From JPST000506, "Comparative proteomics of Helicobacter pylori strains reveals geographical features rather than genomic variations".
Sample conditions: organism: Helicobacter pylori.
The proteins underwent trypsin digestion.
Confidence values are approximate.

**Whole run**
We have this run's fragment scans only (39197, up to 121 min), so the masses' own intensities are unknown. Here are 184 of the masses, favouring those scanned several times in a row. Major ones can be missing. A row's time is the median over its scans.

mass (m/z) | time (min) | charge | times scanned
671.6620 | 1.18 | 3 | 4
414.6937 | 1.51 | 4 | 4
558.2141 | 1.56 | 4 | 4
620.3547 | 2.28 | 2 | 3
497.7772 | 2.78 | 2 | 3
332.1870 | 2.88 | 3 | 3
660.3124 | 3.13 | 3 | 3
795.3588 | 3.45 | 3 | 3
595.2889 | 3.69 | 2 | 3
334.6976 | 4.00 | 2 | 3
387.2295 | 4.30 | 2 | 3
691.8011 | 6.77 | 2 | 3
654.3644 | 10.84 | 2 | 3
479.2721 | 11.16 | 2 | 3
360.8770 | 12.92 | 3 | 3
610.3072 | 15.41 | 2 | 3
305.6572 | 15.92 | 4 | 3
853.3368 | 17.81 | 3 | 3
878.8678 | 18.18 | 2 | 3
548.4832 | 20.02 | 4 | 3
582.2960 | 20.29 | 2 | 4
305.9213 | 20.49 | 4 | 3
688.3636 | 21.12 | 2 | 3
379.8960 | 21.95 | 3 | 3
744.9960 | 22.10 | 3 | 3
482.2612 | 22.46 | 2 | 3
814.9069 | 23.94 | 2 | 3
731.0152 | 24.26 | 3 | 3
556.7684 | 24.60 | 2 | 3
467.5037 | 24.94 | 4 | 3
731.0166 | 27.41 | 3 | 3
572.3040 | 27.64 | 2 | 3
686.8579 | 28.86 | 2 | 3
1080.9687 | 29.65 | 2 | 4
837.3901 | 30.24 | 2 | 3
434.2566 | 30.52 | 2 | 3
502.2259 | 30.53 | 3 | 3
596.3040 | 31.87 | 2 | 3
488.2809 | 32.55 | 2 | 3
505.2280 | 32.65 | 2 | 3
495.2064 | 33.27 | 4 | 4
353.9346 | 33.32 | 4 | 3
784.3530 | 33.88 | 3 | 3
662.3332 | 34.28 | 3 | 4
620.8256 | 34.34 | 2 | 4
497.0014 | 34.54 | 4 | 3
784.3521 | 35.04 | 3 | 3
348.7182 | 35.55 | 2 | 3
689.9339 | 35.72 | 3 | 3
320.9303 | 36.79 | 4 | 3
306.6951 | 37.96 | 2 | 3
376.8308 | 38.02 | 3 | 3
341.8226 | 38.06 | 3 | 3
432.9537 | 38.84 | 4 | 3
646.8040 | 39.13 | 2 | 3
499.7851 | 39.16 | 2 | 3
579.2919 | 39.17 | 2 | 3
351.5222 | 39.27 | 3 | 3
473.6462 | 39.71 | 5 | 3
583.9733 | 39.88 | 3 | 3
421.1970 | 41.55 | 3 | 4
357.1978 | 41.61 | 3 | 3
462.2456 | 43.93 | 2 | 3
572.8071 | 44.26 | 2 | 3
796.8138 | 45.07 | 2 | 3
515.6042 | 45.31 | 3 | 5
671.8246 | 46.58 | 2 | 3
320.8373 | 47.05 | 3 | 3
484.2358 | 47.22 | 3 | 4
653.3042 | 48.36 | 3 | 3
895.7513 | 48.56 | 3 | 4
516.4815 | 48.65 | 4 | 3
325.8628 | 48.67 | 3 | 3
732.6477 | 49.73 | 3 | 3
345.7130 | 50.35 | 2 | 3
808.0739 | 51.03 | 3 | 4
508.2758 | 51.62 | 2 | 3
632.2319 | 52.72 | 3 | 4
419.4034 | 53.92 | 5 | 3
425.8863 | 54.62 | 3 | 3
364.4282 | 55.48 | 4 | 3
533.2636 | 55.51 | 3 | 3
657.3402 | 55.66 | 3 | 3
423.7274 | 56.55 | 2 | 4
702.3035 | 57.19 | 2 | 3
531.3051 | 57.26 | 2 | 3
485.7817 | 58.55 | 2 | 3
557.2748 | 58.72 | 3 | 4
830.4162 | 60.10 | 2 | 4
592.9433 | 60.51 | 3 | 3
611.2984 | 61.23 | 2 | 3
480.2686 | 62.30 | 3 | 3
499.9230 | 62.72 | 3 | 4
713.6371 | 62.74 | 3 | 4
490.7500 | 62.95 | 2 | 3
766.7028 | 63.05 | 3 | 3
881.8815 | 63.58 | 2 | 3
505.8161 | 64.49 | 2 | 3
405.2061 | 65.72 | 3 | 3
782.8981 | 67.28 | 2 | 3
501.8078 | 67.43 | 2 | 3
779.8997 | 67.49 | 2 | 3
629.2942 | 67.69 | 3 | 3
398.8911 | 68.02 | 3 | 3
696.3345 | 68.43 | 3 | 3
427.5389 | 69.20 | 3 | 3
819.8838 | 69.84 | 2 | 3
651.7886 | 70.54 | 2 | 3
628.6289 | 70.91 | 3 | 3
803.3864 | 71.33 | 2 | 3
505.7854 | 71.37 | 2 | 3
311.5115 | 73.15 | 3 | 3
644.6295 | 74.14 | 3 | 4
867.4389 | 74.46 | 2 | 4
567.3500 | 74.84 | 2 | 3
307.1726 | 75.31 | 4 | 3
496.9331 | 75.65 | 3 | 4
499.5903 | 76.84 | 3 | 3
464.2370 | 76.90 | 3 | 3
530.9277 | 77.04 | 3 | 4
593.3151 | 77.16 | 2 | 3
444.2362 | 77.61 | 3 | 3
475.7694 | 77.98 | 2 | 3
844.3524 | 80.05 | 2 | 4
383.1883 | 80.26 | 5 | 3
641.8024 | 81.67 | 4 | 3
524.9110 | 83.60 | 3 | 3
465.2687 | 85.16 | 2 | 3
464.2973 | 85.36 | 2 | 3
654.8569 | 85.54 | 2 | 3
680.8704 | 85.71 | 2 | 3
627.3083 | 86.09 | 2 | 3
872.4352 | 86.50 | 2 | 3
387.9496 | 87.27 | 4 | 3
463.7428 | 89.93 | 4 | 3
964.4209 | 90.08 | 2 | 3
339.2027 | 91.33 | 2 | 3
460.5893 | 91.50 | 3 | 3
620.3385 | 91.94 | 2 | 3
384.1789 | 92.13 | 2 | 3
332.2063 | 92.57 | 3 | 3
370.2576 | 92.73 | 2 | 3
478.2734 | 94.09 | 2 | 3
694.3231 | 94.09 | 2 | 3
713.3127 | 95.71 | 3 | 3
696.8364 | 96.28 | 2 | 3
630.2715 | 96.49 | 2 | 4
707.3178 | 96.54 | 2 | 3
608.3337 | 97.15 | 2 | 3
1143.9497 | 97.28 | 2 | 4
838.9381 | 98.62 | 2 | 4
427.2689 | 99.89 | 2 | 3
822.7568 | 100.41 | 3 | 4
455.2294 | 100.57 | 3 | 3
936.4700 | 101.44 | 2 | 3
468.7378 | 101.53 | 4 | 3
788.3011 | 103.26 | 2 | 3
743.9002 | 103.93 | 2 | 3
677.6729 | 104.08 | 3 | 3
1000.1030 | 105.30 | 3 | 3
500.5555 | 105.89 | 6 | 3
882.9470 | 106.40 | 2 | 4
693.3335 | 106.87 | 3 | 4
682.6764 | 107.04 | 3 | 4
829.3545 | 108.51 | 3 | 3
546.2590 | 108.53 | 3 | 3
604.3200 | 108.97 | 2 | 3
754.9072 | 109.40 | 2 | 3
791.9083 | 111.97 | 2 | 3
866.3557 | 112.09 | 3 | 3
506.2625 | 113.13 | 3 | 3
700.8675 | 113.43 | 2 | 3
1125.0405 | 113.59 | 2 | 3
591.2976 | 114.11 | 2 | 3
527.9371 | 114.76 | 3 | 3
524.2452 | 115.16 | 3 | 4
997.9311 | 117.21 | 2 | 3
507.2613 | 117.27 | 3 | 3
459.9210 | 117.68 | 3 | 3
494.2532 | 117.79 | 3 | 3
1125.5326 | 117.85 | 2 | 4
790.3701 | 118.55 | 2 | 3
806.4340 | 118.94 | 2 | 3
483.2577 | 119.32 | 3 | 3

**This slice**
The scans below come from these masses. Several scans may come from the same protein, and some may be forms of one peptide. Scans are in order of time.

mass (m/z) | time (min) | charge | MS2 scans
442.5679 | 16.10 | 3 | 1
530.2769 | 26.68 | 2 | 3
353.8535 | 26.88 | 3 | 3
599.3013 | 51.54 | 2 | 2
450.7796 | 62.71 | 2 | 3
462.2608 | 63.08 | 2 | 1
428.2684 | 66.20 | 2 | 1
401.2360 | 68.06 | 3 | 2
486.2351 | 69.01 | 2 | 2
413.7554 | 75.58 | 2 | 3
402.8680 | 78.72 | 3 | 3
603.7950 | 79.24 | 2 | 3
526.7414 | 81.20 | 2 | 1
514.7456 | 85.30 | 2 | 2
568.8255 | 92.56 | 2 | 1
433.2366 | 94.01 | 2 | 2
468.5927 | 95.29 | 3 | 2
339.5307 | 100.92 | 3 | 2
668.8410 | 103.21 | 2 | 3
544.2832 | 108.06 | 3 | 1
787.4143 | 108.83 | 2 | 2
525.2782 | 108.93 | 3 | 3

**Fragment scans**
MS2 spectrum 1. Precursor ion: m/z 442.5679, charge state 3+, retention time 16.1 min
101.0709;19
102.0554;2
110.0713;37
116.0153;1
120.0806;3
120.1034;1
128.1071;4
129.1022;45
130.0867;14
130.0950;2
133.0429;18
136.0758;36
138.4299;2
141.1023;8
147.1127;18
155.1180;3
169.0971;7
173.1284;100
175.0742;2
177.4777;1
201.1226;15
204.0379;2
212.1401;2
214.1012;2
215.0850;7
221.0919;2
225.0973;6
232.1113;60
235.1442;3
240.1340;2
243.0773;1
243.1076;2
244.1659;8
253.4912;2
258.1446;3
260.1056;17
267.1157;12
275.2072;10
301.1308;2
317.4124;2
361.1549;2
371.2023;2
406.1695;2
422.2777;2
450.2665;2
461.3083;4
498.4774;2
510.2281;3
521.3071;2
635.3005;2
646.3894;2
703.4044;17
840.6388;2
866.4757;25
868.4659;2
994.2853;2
Peak labels:
101.0709,immonium Q
129.1022,y1-H2O
130.0867,y1-NH3
133.0429,immonium C(cam)
136.0758,immonium Y
147.1127,y1
173.1284,a2
201.1226,b2
221.0919,int YG
232.1113,int VC[+57.0215]-CO
243.1076,int GGQ
260.1056,int VC[+57.0215]
275.2072,y2
361.1549,b3
406.1695,int YGGQ
461.3083,y4
646.3894,y6
703.4044,y7
866.4757,y8
Suggested sequence: TVC[+57.0215]VYGGQSVKK 99%

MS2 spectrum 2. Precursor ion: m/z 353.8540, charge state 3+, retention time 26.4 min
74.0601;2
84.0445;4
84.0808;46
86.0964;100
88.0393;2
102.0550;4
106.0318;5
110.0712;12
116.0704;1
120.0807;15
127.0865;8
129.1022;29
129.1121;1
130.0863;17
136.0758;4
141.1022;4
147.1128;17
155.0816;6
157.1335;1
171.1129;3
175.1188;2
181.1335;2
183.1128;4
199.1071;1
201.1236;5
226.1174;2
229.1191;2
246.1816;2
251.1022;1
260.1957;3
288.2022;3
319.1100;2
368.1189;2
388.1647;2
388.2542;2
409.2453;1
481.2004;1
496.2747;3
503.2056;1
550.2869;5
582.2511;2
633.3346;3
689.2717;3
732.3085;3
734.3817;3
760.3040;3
Peak labels:
74.0601,y1++
84.0808,immonium K-NH3
86.0964,immonium L/I
88.0393,immonium D
110.0712,immonium H
129.1022,y1-H2O
130.0863,y1-NH3
136.0758,immonium Y
147.1128,y1
171.1129,int PT-CO
199.1071,int PT
201.1236,a2
229.1191,b2
246.1816,y2
251.1022,int SY
388.1647,int HSY
409.2453,y3
496.2747,y4
633.3346,y5
734.3817,y6
Suggested sequence: IDPTHSYVK 99%

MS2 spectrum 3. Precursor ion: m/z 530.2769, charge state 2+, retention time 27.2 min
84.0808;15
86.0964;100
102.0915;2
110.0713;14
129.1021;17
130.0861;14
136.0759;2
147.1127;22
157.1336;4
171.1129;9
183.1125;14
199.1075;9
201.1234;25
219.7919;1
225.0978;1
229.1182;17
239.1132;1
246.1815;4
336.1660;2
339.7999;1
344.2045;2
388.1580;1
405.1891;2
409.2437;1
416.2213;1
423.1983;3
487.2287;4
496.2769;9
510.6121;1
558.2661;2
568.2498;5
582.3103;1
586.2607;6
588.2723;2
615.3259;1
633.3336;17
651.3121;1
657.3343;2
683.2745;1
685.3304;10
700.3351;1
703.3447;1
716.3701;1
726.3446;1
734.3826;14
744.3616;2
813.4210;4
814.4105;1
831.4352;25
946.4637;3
The same neutral mass as scan 2, at another charge. Shared peaks include scan 2's b2, y1, y2, y3, y4, y5 and y6.
Peak labels:
84.0808,immonium K-NH3
86.0964,immonium L/I
110.0713,immonium H
129.1021,y1-H2O
130.0861,y1-NH3
136.0759,immonium Y
147.1127,y1
171.1129,int PT-CO
199.1075,int PT
201.1234,a2
225.0978,int HS
229.1182,b2
239.1132,int TH
246.1815,y2
336.1660,int PTH
388.1580,int HSY
409.2437,y3
416.2213,y7++
423.1983,int PTHS
487.2287,int HSYV
496.2769,y4
586.2607,int PTHSY
615.3259,y5-H2O
633.3336,y5
651.3121,b6
685.3304,int PTHSYV
716.3701,y6-H2O
734.3826,y6
813.4210,y7-H2O
814.4105,y7-NH3
831.4352,y7
946.4637,y8
Suggested sequence: IDPTHSYVK 99%

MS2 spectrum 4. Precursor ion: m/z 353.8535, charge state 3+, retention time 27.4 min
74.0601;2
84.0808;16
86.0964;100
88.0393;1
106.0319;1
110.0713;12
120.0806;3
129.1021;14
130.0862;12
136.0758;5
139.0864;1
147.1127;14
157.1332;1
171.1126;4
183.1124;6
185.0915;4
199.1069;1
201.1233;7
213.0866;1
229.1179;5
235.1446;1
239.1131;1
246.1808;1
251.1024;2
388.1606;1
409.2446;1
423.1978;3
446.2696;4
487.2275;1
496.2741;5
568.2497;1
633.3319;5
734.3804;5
The same neutral mass as scan 3, at another charge and at about the same time. The peaks in common include scan 3's b2, y1, y2, y3, y4, y5 and y6.
Peak labels:
74.0601,y1++
84.0808,immonium K-NH3
86.0964,immonium L/I
88.0393,immonium D
110.0713,immonium H
129.1021,y1-H2O
130.0862,y1-NH3
136.0758,immonium Y
147.1127,y1
171.1126,int PT-CO
185.0915,int DP-CO
199.1069,int PT
201.1233,a2
213.0866,int DP
229.1179,b2
239.1131,int TH
246.1808,y2
251.1024,int SY
388.1606,int HSY
409.2446,y3
423.1978,int PTHS
487.2275,int HSYV
496.2741,y4
633.3319,y5
734.3804,y6
Suggested sequence: IDPTHSYVK 99%

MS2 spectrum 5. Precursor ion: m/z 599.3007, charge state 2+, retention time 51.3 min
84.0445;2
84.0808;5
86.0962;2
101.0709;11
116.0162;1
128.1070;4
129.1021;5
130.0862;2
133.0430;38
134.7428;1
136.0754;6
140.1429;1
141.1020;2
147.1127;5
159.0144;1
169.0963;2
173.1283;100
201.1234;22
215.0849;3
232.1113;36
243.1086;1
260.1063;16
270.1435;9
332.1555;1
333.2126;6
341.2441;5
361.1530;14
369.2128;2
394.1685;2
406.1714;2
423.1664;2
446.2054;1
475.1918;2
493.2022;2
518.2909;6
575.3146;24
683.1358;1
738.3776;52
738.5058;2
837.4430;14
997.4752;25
Relative to scan 1, the neutral mass is about 128.10 Da lighter. The peaks in common include that scan's b2, b3 and y1. Shifted by that mass: scan 1's y4 to 333.2126 (y3 here), y6 to 518.2909 (y5 here), y7 to 575.3146 (y6 here), y8 to 738.3776 (y7 here).
Peak labels:
84.0445,immonium Q-NH3
84.0808,immonium K-NH3
101.0709,immonium Q
129.1021,y1-H2O
130.0862,y1-NH3
133.0430,immonium C(cam)
136.0754,immonium Y
147.1127,y1
173.1283,a2
201.1234,b2
232.1113,int VC[+57.0215]-CO
243.1086,int GGQ
260.1063,int VC[+57.0215]
333.2126,y3
361.1530,b3
406.1714,int YGGQ
423.1664,int C[+57.0215]VY
518.2909,y5
575.3146,y6
738.3776,y7
837.4430,y8
997.4752,y9
Suggested sequence: TVC[+57.0215]VYGGQSVK 99%

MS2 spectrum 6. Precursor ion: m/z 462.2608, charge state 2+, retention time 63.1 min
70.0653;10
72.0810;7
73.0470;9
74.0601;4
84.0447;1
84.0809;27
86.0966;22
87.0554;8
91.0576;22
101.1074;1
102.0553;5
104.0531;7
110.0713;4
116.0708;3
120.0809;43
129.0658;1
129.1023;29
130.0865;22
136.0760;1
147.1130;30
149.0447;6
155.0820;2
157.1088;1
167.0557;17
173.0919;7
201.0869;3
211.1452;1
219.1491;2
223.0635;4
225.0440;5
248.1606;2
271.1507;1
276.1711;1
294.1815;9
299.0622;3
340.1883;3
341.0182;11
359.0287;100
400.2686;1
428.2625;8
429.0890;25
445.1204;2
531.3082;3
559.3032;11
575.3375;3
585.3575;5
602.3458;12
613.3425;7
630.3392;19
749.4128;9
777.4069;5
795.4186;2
Peak labels:
84.0809,immonium K-NH3
86.0966,immonium L/I
101.1074,immonium K
104.0531,immonium M
120.0809,immonium F
129.1023,y1-H2O
130.0865,y1-NH3
147.1130,y1
271.1507,b5-H2O++
276.1711,y2-H2O
294.1815,y2
400.2686,a4
428.2625,b4
531.3082,a5
559.3032,b5
602.3458,a6
630.3392,b6
749.4128,a7
777.4069,b7
Suggested sequence: RASIMAFK 95%

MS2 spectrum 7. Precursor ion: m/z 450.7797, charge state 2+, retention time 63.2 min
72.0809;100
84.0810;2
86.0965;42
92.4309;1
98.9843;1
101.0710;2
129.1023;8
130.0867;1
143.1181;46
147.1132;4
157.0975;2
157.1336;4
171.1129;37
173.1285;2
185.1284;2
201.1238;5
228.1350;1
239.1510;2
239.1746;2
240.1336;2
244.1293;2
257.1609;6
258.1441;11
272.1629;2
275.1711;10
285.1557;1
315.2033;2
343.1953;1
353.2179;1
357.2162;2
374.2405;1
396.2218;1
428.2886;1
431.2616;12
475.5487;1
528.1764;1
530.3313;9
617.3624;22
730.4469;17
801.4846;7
Peak labels:
72.0809,immonium V
84.0810,immonium K-NH3
86.0965,immonium L/I
101.0710,immonium Q
129.1023,y1-H2O
130.0867,y1-NH3
143.1181,a2
147.1132,y1
157.0975,int VG
157.1336,int AL-CO
171.1129,b2
173.1285,int LS-CO
185.1284,int AL
201.1238,int LS
228.1350,int VQ
244.1293,int SVG
257.1609,y2-H2O
258.1441,y2-NH3
272.1629,int ALS
275.1711,y2
285.1557,int GVQ
343.1953,int SVGV
353.2179,b4-H2O
357.2162,y3-NH3
374.2405,y3
431.2616,y4
530.3313,y5
617.3624,y6
730.4469,y7
801.4846,y8
Suggested sequence: VALSVGVQK 99%

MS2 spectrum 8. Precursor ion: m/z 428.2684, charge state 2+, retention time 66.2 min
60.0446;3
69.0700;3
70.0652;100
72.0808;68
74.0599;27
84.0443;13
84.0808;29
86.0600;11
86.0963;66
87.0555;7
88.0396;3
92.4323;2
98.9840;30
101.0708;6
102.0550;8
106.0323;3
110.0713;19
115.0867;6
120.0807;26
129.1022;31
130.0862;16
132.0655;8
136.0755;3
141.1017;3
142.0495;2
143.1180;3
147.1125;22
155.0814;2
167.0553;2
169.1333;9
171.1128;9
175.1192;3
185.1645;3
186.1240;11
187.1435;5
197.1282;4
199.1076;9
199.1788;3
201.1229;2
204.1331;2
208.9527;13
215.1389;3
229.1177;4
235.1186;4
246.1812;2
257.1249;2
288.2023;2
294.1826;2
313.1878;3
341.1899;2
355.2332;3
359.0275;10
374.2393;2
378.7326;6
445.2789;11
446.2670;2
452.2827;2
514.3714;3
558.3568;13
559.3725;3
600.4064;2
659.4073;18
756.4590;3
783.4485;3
Peak labels:
70.0652,immonium P
72.0808,immonium V
74.0599,immonium T
84.0443,immonium Q-NH3
84.0808,immonium K-NH3
86.0963,immonium L/I
101.0708,immonium Q
129.1022,y1-H2O
130.0862,y1-NH3
147.1125,y1
169.1333,a2
171.1128,int PT-CO
187.1435,int TL-CO
197.1282,b2
199.1076,int PT
215.1389,int TL
246.1812,y2
313.1878,int LAQ
374.2393,y3
378.7326,y7++
445.2789,y4
558.3568,y5
659.4073,y6
756.4590,y7
Suggested sequence: VPTLAQVK 99%

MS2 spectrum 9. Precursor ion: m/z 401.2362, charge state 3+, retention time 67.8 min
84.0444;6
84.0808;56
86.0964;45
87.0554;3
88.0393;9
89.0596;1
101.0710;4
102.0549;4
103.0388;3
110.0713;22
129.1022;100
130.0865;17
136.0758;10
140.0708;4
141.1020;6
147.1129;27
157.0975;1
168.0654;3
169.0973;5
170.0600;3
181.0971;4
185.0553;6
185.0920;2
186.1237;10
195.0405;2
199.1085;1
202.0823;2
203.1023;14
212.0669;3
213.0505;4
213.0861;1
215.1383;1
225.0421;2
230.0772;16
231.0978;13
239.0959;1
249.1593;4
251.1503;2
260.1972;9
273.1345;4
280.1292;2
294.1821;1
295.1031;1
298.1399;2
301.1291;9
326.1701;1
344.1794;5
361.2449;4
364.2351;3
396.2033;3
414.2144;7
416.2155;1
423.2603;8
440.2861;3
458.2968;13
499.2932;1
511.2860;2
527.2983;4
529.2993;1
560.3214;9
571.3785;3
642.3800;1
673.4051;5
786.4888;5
Peak labels:
84.0444,immonium E-H2O
84.0808,immonium K-NH3
86.0964,immonium L/I
102.0549,immonium E
110.0713,immonium H
129.1022,y1-H2O
130.0865,y1-NH3
136.0758,immonium Y
147.1129,y1
169.0973,b2-NH3
186.1237,b2
260.1972,y2
326.1701,int TEL-H2O
344.1794,int TEL
364.2351,int LIH
414.2144,int IHY
416.2155,b4
423.2603,y3
511.2860,b5-H2O
527.2983,int LIHY
529.2993,b5
560.3214,y4
642.3800,b6
673.4051,y5
786.4888,y6
Suggested sequence: GKTELIHYIK 99%

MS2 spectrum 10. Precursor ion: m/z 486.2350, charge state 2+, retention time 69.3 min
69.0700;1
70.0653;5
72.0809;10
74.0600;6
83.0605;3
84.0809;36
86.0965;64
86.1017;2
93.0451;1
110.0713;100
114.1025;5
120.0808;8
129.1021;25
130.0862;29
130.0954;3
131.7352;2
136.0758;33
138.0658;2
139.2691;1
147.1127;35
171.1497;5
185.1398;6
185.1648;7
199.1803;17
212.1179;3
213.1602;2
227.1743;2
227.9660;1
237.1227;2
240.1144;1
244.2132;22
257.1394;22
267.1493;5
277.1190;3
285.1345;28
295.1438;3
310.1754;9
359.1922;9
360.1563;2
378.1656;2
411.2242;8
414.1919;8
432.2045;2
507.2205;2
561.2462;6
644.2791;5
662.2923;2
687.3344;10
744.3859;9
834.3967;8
Peak labels:
74.0600,immonium T
84.0809,immonium K-NH3
110.0713,immonium H
120.0808,immonium F
129.1021,y1-H2O
130.0862,y1-NH3
136.0758,immonium Y
147.1127,y1
257.1394,a2
267.1493,int FF-CO
277.1190,int FE
285.1345,b2
295.1438,int FF
310.1754,y2
360.1563,int FET-H2O
378.1656,int FET
411.2242,y3
414.1919,b3-H2O
432.2045,b3
561.2462,b4
644.2791,b5-H2O
662.2923,b5
687.3344,y5
834.3967,y6
Suggested sequence: HFFETYK 99%

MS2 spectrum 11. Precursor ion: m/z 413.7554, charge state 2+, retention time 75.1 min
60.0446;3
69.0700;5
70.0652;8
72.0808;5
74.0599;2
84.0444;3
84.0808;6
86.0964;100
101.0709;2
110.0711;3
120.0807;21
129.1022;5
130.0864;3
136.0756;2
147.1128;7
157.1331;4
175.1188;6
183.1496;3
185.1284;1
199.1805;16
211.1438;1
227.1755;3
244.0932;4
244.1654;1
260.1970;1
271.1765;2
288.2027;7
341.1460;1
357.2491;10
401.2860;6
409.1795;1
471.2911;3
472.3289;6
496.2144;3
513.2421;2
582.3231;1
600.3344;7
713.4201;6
Peak labels:
70.0652,immonium P
84.0444,immonium E-H2O
84.0808,immonium K-NH3
86.0964,immonium L/I
129.1022,y1-H2O
130.0864,y1-NH3
147.1128,y1
183.1496,int PI-CO
199.1805,a2
211.1438,int PI
227.1755,b2
244.0932,int EN
260.1970,y2
341.1460,int ENP
357.2491,y3
471.2911,y4
582.3231,y5-H2O
600.3344,y5
713.4201,y6
Suggested sequence: ILENPIK 99%

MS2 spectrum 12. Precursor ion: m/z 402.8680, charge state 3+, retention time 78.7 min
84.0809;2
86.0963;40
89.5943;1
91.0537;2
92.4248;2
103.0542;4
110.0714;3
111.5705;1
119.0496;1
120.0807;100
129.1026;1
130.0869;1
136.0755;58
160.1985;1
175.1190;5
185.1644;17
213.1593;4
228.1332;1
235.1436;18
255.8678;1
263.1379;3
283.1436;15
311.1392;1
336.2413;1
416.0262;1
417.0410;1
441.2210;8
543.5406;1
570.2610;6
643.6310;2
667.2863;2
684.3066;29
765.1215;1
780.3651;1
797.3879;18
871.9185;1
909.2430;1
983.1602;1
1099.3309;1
Peak labels:
86.0963,immonium L/I
110.0714,immonium H
120.0807,immonium F
136.0755,immonium Y
175.1190,y1
185.1644,int VI-CO
213.1593,int VI
228.1332,int IN
235.1436,int YV-CO
263.1379,int YV
283.1436,a2
311.1392,b2
441.2210,y3
570.2610,y4
667.2863,y5-NH3
684.3066,y5
780.3651,y6-NH3
797.3879,y6
Suggested sequence: FYVINEHER 99%

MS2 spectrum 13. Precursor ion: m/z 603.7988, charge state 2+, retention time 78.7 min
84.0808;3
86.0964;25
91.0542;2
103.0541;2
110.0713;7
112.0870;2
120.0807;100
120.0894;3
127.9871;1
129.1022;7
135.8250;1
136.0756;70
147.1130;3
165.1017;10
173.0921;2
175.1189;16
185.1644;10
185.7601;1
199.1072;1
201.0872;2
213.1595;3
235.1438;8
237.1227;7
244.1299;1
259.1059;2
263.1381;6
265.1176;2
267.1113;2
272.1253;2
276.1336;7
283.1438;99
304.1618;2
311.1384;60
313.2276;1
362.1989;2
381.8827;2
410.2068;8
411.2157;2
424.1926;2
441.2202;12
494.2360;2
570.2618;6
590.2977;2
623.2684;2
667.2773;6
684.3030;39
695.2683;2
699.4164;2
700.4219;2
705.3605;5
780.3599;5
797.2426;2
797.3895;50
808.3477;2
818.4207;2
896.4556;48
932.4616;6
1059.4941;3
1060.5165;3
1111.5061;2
The same neutral mass as scan 12, in a different charge state and at about the same time. Shared peaks include that scan's b2, y1, y3, y4, y5 and y6.
Peak labels:
86.0964,immonium L/I
110.0713,immonium H
112.0870,immonium R-NH3
120.0807,immonium F
136.0756,immonium Y
175.1189,y1
185.1644,int VI-CO
213.1595,int VI
235.1438,int YV-CO
263.1381,int YV
283.1438,a2
304.1618,y2
311.1384,b2
410.2068,b3
424.1926,y3-NH3
441.2202,y3
494.2360,int INEH
570.2618,y4
667.2773,y5-NH3
684.3030,y5
780.3599,y6-NH3
797.3895,y6
896.4556,y7
Suggested sequence: FYVINEHER 99%

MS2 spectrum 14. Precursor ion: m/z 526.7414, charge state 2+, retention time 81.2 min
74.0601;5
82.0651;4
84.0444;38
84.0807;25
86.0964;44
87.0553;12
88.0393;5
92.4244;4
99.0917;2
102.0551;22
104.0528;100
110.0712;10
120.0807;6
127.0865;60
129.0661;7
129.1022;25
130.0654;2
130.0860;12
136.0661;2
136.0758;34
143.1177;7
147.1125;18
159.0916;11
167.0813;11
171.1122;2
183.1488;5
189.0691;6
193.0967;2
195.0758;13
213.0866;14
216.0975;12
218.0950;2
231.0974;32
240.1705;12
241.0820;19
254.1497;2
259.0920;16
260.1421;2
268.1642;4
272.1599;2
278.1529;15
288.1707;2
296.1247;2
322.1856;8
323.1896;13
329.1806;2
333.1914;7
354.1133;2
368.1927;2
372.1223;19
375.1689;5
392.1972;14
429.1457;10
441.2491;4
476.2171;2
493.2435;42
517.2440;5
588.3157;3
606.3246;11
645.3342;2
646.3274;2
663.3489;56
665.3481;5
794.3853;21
Peak labels:
74.0601,immonium T
84.0444,immonium E-H2O
84.0807,immonium K-NH3
86.0964,immonium L/I
87.0553,immonium N
102.0551,a1
104.0528,immonium M
129.1022,y1-H2O
130.0860,y1-NH3
143.1177,int GL-CO
147.1125,y1
171.1122,int GL
189.0691,int MG
216.0975,int TN
231.0974,a2
241.0820,b2-H2O
254.1497,int GLT-H2O
259.0920,b2
260.1421,y2-H2O
272.1599,int GLT
278.1529,y2
329.1806,int LTN
372.1223,b3-H2O
375.1689,y3-NH3
392.1972,y3
429.1457,b4-H2O
476.2171,y4-NH3
493.2435,y4
588.3157,y5-H2O
606.3246,y5
645.3342,y6-H2O
646.3274,y6-NH3
663.3489,y6
794.3853,y7
Suggested sequence: EEMGLTNMK 99%

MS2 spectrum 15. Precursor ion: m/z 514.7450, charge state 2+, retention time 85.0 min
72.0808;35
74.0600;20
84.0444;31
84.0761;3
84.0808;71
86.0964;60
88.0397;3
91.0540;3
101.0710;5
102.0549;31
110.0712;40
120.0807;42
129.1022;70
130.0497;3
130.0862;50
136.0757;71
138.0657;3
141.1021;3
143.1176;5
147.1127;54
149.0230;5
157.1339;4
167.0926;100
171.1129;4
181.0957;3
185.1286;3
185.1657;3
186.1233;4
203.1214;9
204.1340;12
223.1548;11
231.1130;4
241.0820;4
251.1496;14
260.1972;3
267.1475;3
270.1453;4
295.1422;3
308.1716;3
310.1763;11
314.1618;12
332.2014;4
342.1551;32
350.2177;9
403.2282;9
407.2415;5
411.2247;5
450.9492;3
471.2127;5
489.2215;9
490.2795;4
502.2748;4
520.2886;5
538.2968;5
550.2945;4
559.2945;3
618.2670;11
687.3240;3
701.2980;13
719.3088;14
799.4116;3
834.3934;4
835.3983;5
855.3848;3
Peak labels:
74.0600,immonium T
84.0444,immonium E-H2O
84.0808,immonium K-NH3
102.0549,immonium E
110.0712,immonium H
120.0807,immonium F
129.1022,y1-H2O
130.0862,y1-NH3
136.0757,immonium Y
147.1127,y1
167.0926,a1
267.1475,int FF-CO
295.1422,int FF
310.1763,y2
314.1618,a2
342.1551,b2
411.2247,y3
471.2127,b3-H2O
489.2215,b3
618.2670,b4
687.3240,y5
701.2980,b5-H2O
719.3088,b5
834.3934,y6
Suggested sequence: H[+57.0215]FFETYK 45% or [+57.0215]-HFFETYK 40%
Positional isomers that this scan does not fully resolve.

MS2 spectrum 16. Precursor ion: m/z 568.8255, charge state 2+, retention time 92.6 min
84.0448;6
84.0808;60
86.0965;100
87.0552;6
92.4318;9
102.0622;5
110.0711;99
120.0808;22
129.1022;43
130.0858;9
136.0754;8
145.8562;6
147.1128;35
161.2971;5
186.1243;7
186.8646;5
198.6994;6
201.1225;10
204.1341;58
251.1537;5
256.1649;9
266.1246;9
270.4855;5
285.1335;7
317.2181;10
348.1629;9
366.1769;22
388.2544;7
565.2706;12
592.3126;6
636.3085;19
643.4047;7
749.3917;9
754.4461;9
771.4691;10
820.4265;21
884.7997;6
Peak labels:
84.0448,immonium Q-NH3
84.0808,immonium K-NH3
86.0965,immonium L/I
110.0711,immonium H
129.1022,y1-H2O
130.0858,y1-NH3
147.1128,y1
186.1243,y2-H2O
201.1225,a2
204.1341,y2
256.1649,int AAI
266.1246,int HQ
317.2181,y3
348.1629,b3-H2O
366.1769,b3
388.2544,y4
565.2706,b5
636.3085,b6
643.4047,y7
749.3917,b7
754.4461,y8-NH3
771.4691,y8
820.4265,b8
Suggested sequence: DLHQAAIAIGK 99%

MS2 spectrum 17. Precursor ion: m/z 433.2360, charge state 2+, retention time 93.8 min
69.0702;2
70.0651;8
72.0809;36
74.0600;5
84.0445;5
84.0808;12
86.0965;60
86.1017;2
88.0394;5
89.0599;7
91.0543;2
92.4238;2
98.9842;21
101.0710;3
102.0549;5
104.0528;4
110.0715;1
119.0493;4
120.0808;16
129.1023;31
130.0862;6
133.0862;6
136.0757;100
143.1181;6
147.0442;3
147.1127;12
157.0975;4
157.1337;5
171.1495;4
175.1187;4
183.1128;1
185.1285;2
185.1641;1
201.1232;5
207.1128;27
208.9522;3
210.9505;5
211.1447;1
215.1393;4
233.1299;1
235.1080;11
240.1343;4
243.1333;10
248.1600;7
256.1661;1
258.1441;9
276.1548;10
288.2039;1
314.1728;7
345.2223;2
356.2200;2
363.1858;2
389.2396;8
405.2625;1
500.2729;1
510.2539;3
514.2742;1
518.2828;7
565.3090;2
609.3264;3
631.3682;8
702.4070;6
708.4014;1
Peak labels:
84.0445,immonium E-H2O
84.0808,immonium K-NH3
86.0965,immonium L/I
102.0549,immonium E
129.1023,y1-H2O
130.0862,y1-NH3
136.0757,immonium Y
147.1127,y1
157.1337,int AI-CO
185.1285,int AI
207.1128,a2
215.1393,int IE-CO
235.1080,b2
243.1333,int IE
258.1441,y2-H2O
276.1548,y2
314.1728,int AIE
356.2200,int IEI
389.2396,y3
500.2729,y4-H2O
518.2828,y4
631.3682,y5
702.4070,y6
Suggested sequence: YAIEIEK 98%
Another precursor seems to contribute: GVVVFDTK/2 at m/z 432.75, with b2 157.0975, y2 248.1600, b3 256.1661, y3 363.1858, y4 510.2539, y5 609.3264

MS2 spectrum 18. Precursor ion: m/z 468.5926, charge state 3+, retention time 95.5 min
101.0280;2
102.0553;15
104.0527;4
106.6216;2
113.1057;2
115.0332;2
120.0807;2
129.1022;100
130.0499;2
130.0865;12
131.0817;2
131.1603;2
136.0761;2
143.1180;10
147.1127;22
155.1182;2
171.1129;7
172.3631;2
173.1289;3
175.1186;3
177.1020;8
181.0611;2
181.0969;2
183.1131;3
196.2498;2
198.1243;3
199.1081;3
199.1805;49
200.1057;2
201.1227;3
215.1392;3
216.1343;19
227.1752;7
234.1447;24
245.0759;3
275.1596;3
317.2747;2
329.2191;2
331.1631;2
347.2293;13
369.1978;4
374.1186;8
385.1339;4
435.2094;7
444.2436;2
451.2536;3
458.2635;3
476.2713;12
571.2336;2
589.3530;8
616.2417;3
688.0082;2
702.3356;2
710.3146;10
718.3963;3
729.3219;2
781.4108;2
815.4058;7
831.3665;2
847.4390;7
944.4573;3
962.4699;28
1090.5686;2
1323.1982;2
Peak labels:
102.0553,immonium E
129.1022,y1-H2O
130.0865,y1-NH3
147.1127,y1
173.1289,int LS-CO
183.1131,int LS-H2O
199.1805,a2
201.1227,int LS
216.1343,y2-H2O
227.1752,b2
234.1447,y2
245.0759,int DE
329.2191,y3-H2O
331.1631,int SKD
347.2293,y3
374.1186,int DEE
444.2436,int LSKD
458.2635,y4-H2O
476.2713,y4
589.3530,y5
718.3963,y6
815.4058,b7
847.4390,y7
944.4573,y8-H2O
962.4699,y8
1090.5686,y9
Suggested sequence: LLSKDEEIELSK 99%

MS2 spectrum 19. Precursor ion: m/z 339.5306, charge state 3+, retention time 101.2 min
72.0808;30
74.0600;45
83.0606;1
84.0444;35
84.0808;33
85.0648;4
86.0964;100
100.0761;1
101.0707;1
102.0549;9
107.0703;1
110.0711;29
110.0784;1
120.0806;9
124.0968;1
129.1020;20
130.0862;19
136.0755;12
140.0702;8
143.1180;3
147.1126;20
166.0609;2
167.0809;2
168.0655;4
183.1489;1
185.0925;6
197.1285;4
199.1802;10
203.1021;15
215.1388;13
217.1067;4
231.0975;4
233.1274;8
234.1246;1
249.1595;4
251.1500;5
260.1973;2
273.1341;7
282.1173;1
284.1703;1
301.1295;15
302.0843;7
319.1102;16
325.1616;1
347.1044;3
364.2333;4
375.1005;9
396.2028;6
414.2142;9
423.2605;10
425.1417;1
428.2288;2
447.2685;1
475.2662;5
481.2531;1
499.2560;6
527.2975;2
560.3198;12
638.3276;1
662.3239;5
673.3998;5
Against scan 9, this peptide measures about 185.12 Da lighter. Shared peaks include that scan's y1, y2, y3, y4 and y5. Moved by the same mass: that scan's b4 to 231.0975 (b2 here).
Peak labels:
74.0600,y1++
84.0444,immonium E-H2O
84.0808,immonium K-NH3
86.0964,immonium L/I
102.0549,immonium E
110.0711,immonium H
129.1020,y1-H2O
130.0862,y1-NH3
136.0755,immonium Y
147.1126,y1
203.1021,a2
231.0975,b2
251.1500,int IH
260.1973,y2
273.1341,int HY-CO
301.1295,int HY
364.2333,int LIH
414.2142,int IHY
423.2605,y3
527.2975,int LIHY
560.3198,y4
673.3998,y5
Suggested sequence: TELIHYIK 99%

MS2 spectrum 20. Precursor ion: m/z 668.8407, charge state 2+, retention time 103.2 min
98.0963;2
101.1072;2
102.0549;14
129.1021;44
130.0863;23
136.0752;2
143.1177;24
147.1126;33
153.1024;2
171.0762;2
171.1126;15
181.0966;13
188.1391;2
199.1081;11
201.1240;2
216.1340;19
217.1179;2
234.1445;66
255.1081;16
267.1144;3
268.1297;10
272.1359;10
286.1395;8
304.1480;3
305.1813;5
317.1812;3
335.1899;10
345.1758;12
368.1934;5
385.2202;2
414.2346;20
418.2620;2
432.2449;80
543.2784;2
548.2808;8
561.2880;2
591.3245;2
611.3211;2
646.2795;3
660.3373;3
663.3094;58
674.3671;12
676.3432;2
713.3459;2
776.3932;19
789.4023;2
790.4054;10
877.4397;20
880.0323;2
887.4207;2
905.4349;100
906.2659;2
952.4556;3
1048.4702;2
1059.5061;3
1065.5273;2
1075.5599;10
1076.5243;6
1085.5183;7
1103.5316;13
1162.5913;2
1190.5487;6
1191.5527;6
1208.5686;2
Peak labels:
101.1072,immonium K
102.0549,immonium E
129.1021,y1-H2O
130.0863,y1-NH3
136.0752,immonium Y
147.1126,y1
171.1126,int PT-CO
181.0966,int PT-H2O
199.1081,int PT
216.1340,y2-H2O
217.1179,y2-NH3
234.1445,y2
255.1081,b2-NH3
268.1297,int PTS-H2O
272.1359,b2
286.1395,int PTS
317.1812,y3-H2O
335.1899,y3
368.1934,b3-NH3
385.2202,b3
414.2346,y4-H2O
432.2449,y4
543.2784,y5-H2O
548.2808,b4
561.2880,y5
611.3211,y10++
646.2795,b5-NH3
660.3373,precursor-NH3++
663.3094,b5
674.3671,y6
776.3932,b6
789.4023,y7
877.4397,a7
887.4207,b7-H2O
905.4349,b7
952.4556,y8
1065.5273,y9
1085.5183,b9-H2O
1103.5316,b9
1190.5487,b10
1191.5527,b10 M+1
Suggested sequence: DRLYDLEPTSK 99%

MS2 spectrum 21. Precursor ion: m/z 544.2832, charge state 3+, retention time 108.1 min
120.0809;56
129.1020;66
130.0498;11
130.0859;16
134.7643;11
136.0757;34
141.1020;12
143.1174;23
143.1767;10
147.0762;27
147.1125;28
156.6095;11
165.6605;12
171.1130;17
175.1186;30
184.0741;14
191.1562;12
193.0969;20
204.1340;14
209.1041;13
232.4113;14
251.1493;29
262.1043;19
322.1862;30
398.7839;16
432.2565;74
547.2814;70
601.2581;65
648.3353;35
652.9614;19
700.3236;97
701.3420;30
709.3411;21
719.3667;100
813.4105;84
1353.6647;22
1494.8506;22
Peak labels:
143.1174,int VA-CO
171.1130,int VA
175.1186,y1
432.2565,y4
547.2814,y5
601.2581,b5
648.3353,y6
700.3236,b6
719.3667,y7
813.4105,b7
Suggested sequence: KNDAD[+57.0215]VLVATDVASR 35% or KND[+57.0215]ADVLVATDVASR 35%
Positional isomers that this scan does not fully resolve.

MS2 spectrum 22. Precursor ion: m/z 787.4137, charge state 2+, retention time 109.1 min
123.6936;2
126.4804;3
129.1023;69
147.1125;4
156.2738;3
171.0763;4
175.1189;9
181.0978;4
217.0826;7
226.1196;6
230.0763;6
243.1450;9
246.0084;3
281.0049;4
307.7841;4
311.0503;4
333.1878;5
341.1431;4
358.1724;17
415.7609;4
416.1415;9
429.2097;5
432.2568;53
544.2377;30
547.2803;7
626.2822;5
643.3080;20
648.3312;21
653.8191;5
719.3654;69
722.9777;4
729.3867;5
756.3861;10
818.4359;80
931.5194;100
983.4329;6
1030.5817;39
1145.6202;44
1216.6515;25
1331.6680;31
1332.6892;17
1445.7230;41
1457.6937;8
Peak labels:
175.1189,y1
217.0826,int TD
226.1196,b2-NH3
230.0763,int ND
243.1450,b2
333.1878,y3
341.1431,b3-NH3
358.1724,b3
416.1415,int NDAD
429.2097,b4
432.2568,y4
544.2377,b5
547.2803,y5
626.2822,b6-NH3
643.3080,b6
648.3312,y6
719.3654,y7
756.3861,b7
818.4359,y8
931.5194,y9
1030.5817,y10
1145.6202,y11
1216.6515,y12
1331.6680,y13
1445.7230,y14
Suggested sequence: KNDADVLVATDVASR 99%

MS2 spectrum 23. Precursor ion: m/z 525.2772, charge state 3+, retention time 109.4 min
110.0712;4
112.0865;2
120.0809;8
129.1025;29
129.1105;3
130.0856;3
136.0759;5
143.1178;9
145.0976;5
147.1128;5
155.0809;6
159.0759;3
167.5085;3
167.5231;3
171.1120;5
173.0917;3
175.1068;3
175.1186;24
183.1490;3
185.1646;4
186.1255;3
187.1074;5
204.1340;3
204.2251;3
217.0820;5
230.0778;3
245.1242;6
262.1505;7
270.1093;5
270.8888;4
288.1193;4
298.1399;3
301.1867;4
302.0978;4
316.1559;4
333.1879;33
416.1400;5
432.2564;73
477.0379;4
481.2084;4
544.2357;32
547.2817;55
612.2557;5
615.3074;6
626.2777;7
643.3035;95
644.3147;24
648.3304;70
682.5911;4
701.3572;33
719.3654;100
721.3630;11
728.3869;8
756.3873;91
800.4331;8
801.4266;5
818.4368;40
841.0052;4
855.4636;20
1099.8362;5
The same neutral mass as scan 22, in a different charge state and at about the same time. The peaks in common include that scan's b7, y1, y3, y4, y5, y6, y7 and y8.
Peak labels:
112.0865,immonium R-NH3
143.1178,int VA-CO
145.0976,int AT-CO
155.0809,int AT-H2O
159.0759,int AS
171.1120,int VA
173.0917,int AT
175.1186,y1
217.0820,int TD
230.0778,int ND
245.1242,y2-NH3
262.1505,y2
270.1093,int ATD-H2O
288.1193,int ATD
302.0978,int DAD
333.1879,y3
416.1400,int NDAD
432.2564,y4
544.2357,b5
547.2817,y5
615.3074,a6
626.2777,b6-NH3
643.3035,b6
648.3304,y6
701.3572,y7-H2O
719.3654,y7
756.3873,b7
818.4368,y8
855.4636,b8
Suggested sequence: KNDADVLVATDVASR 99%

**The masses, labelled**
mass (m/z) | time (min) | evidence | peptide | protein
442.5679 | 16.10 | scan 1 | TVC[+57.0215]VYGGQSVKK | rhpA
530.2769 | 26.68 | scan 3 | IDPTHSYVK | ppa
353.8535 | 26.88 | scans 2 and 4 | IDPTHSYVK | ppa
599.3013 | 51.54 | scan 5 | TVC[+57.0215]VYGGQSVK | rhpA
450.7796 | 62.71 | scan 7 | VALSVGVQK | ppsA
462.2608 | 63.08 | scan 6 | RASIMAFK | a variant or close relative of rhpA
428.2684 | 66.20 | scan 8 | VPTLAQVK | a variant or close relative of rpoD
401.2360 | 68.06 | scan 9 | GKTELIHYIK | ppsA
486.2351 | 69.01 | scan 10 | HFFETYK | ppa
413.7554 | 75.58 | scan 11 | ILENPIK | rhpA
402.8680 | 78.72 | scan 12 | FYVINEHER | rhpA
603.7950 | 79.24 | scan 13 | FYVINEHER | rhpA
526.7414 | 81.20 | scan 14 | EEMGLTNMK | ppsA
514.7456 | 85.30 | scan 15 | H[+57.0215]FFETYK (site uncertain) | ppa
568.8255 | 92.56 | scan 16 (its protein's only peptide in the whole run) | DLHQAAIAIGK | fliE (rests on one peptide)
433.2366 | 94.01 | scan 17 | YAIEIEK | ppsA
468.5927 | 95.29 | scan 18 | LLSKDEEIELSK | rpoD
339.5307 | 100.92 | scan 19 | TELIHYIK | ppsA
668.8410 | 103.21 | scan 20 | DRLYDLEPTSK | rpoD
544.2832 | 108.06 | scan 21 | KNDAD[+57.0215]VLVATDVASR (only a guess) | rhpA, if the peptide is right
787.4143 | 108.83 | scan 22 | KNDADVLVATDVASR | rhpA
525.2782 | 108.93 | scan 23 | KNDADVLVATDVASR | rhpA

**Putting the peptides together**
- Scans 1, 5, 6, 11, 12, 13, 22 and 23: 6 peptides of DEAD-box ATP-dependent RNA helicase RhpA (rhpA, O25029) or of its close relatives. Scan 21 may belong here too.
- Scans 2, 3, 4, 10 and 15: 2 peptides of Inorganic pyrophosphatase (ppa, P56153). These scans cover residues 112-120 and 135-141 of its 173 residues.
- Scans 7, 9, 14, 17 and 19: 5 peptides of Phosphoenolpyruvate synthase (ppsA, P56070). These scans cover residues 148-157, 182-190, 300-306 and 644-652 of its 812 residues.
- Scans 8, 18 and 20: 3 peptides of RNA polymerase sigma factor RpoD (rpoD, Q9ZMY3) or of its close relatives.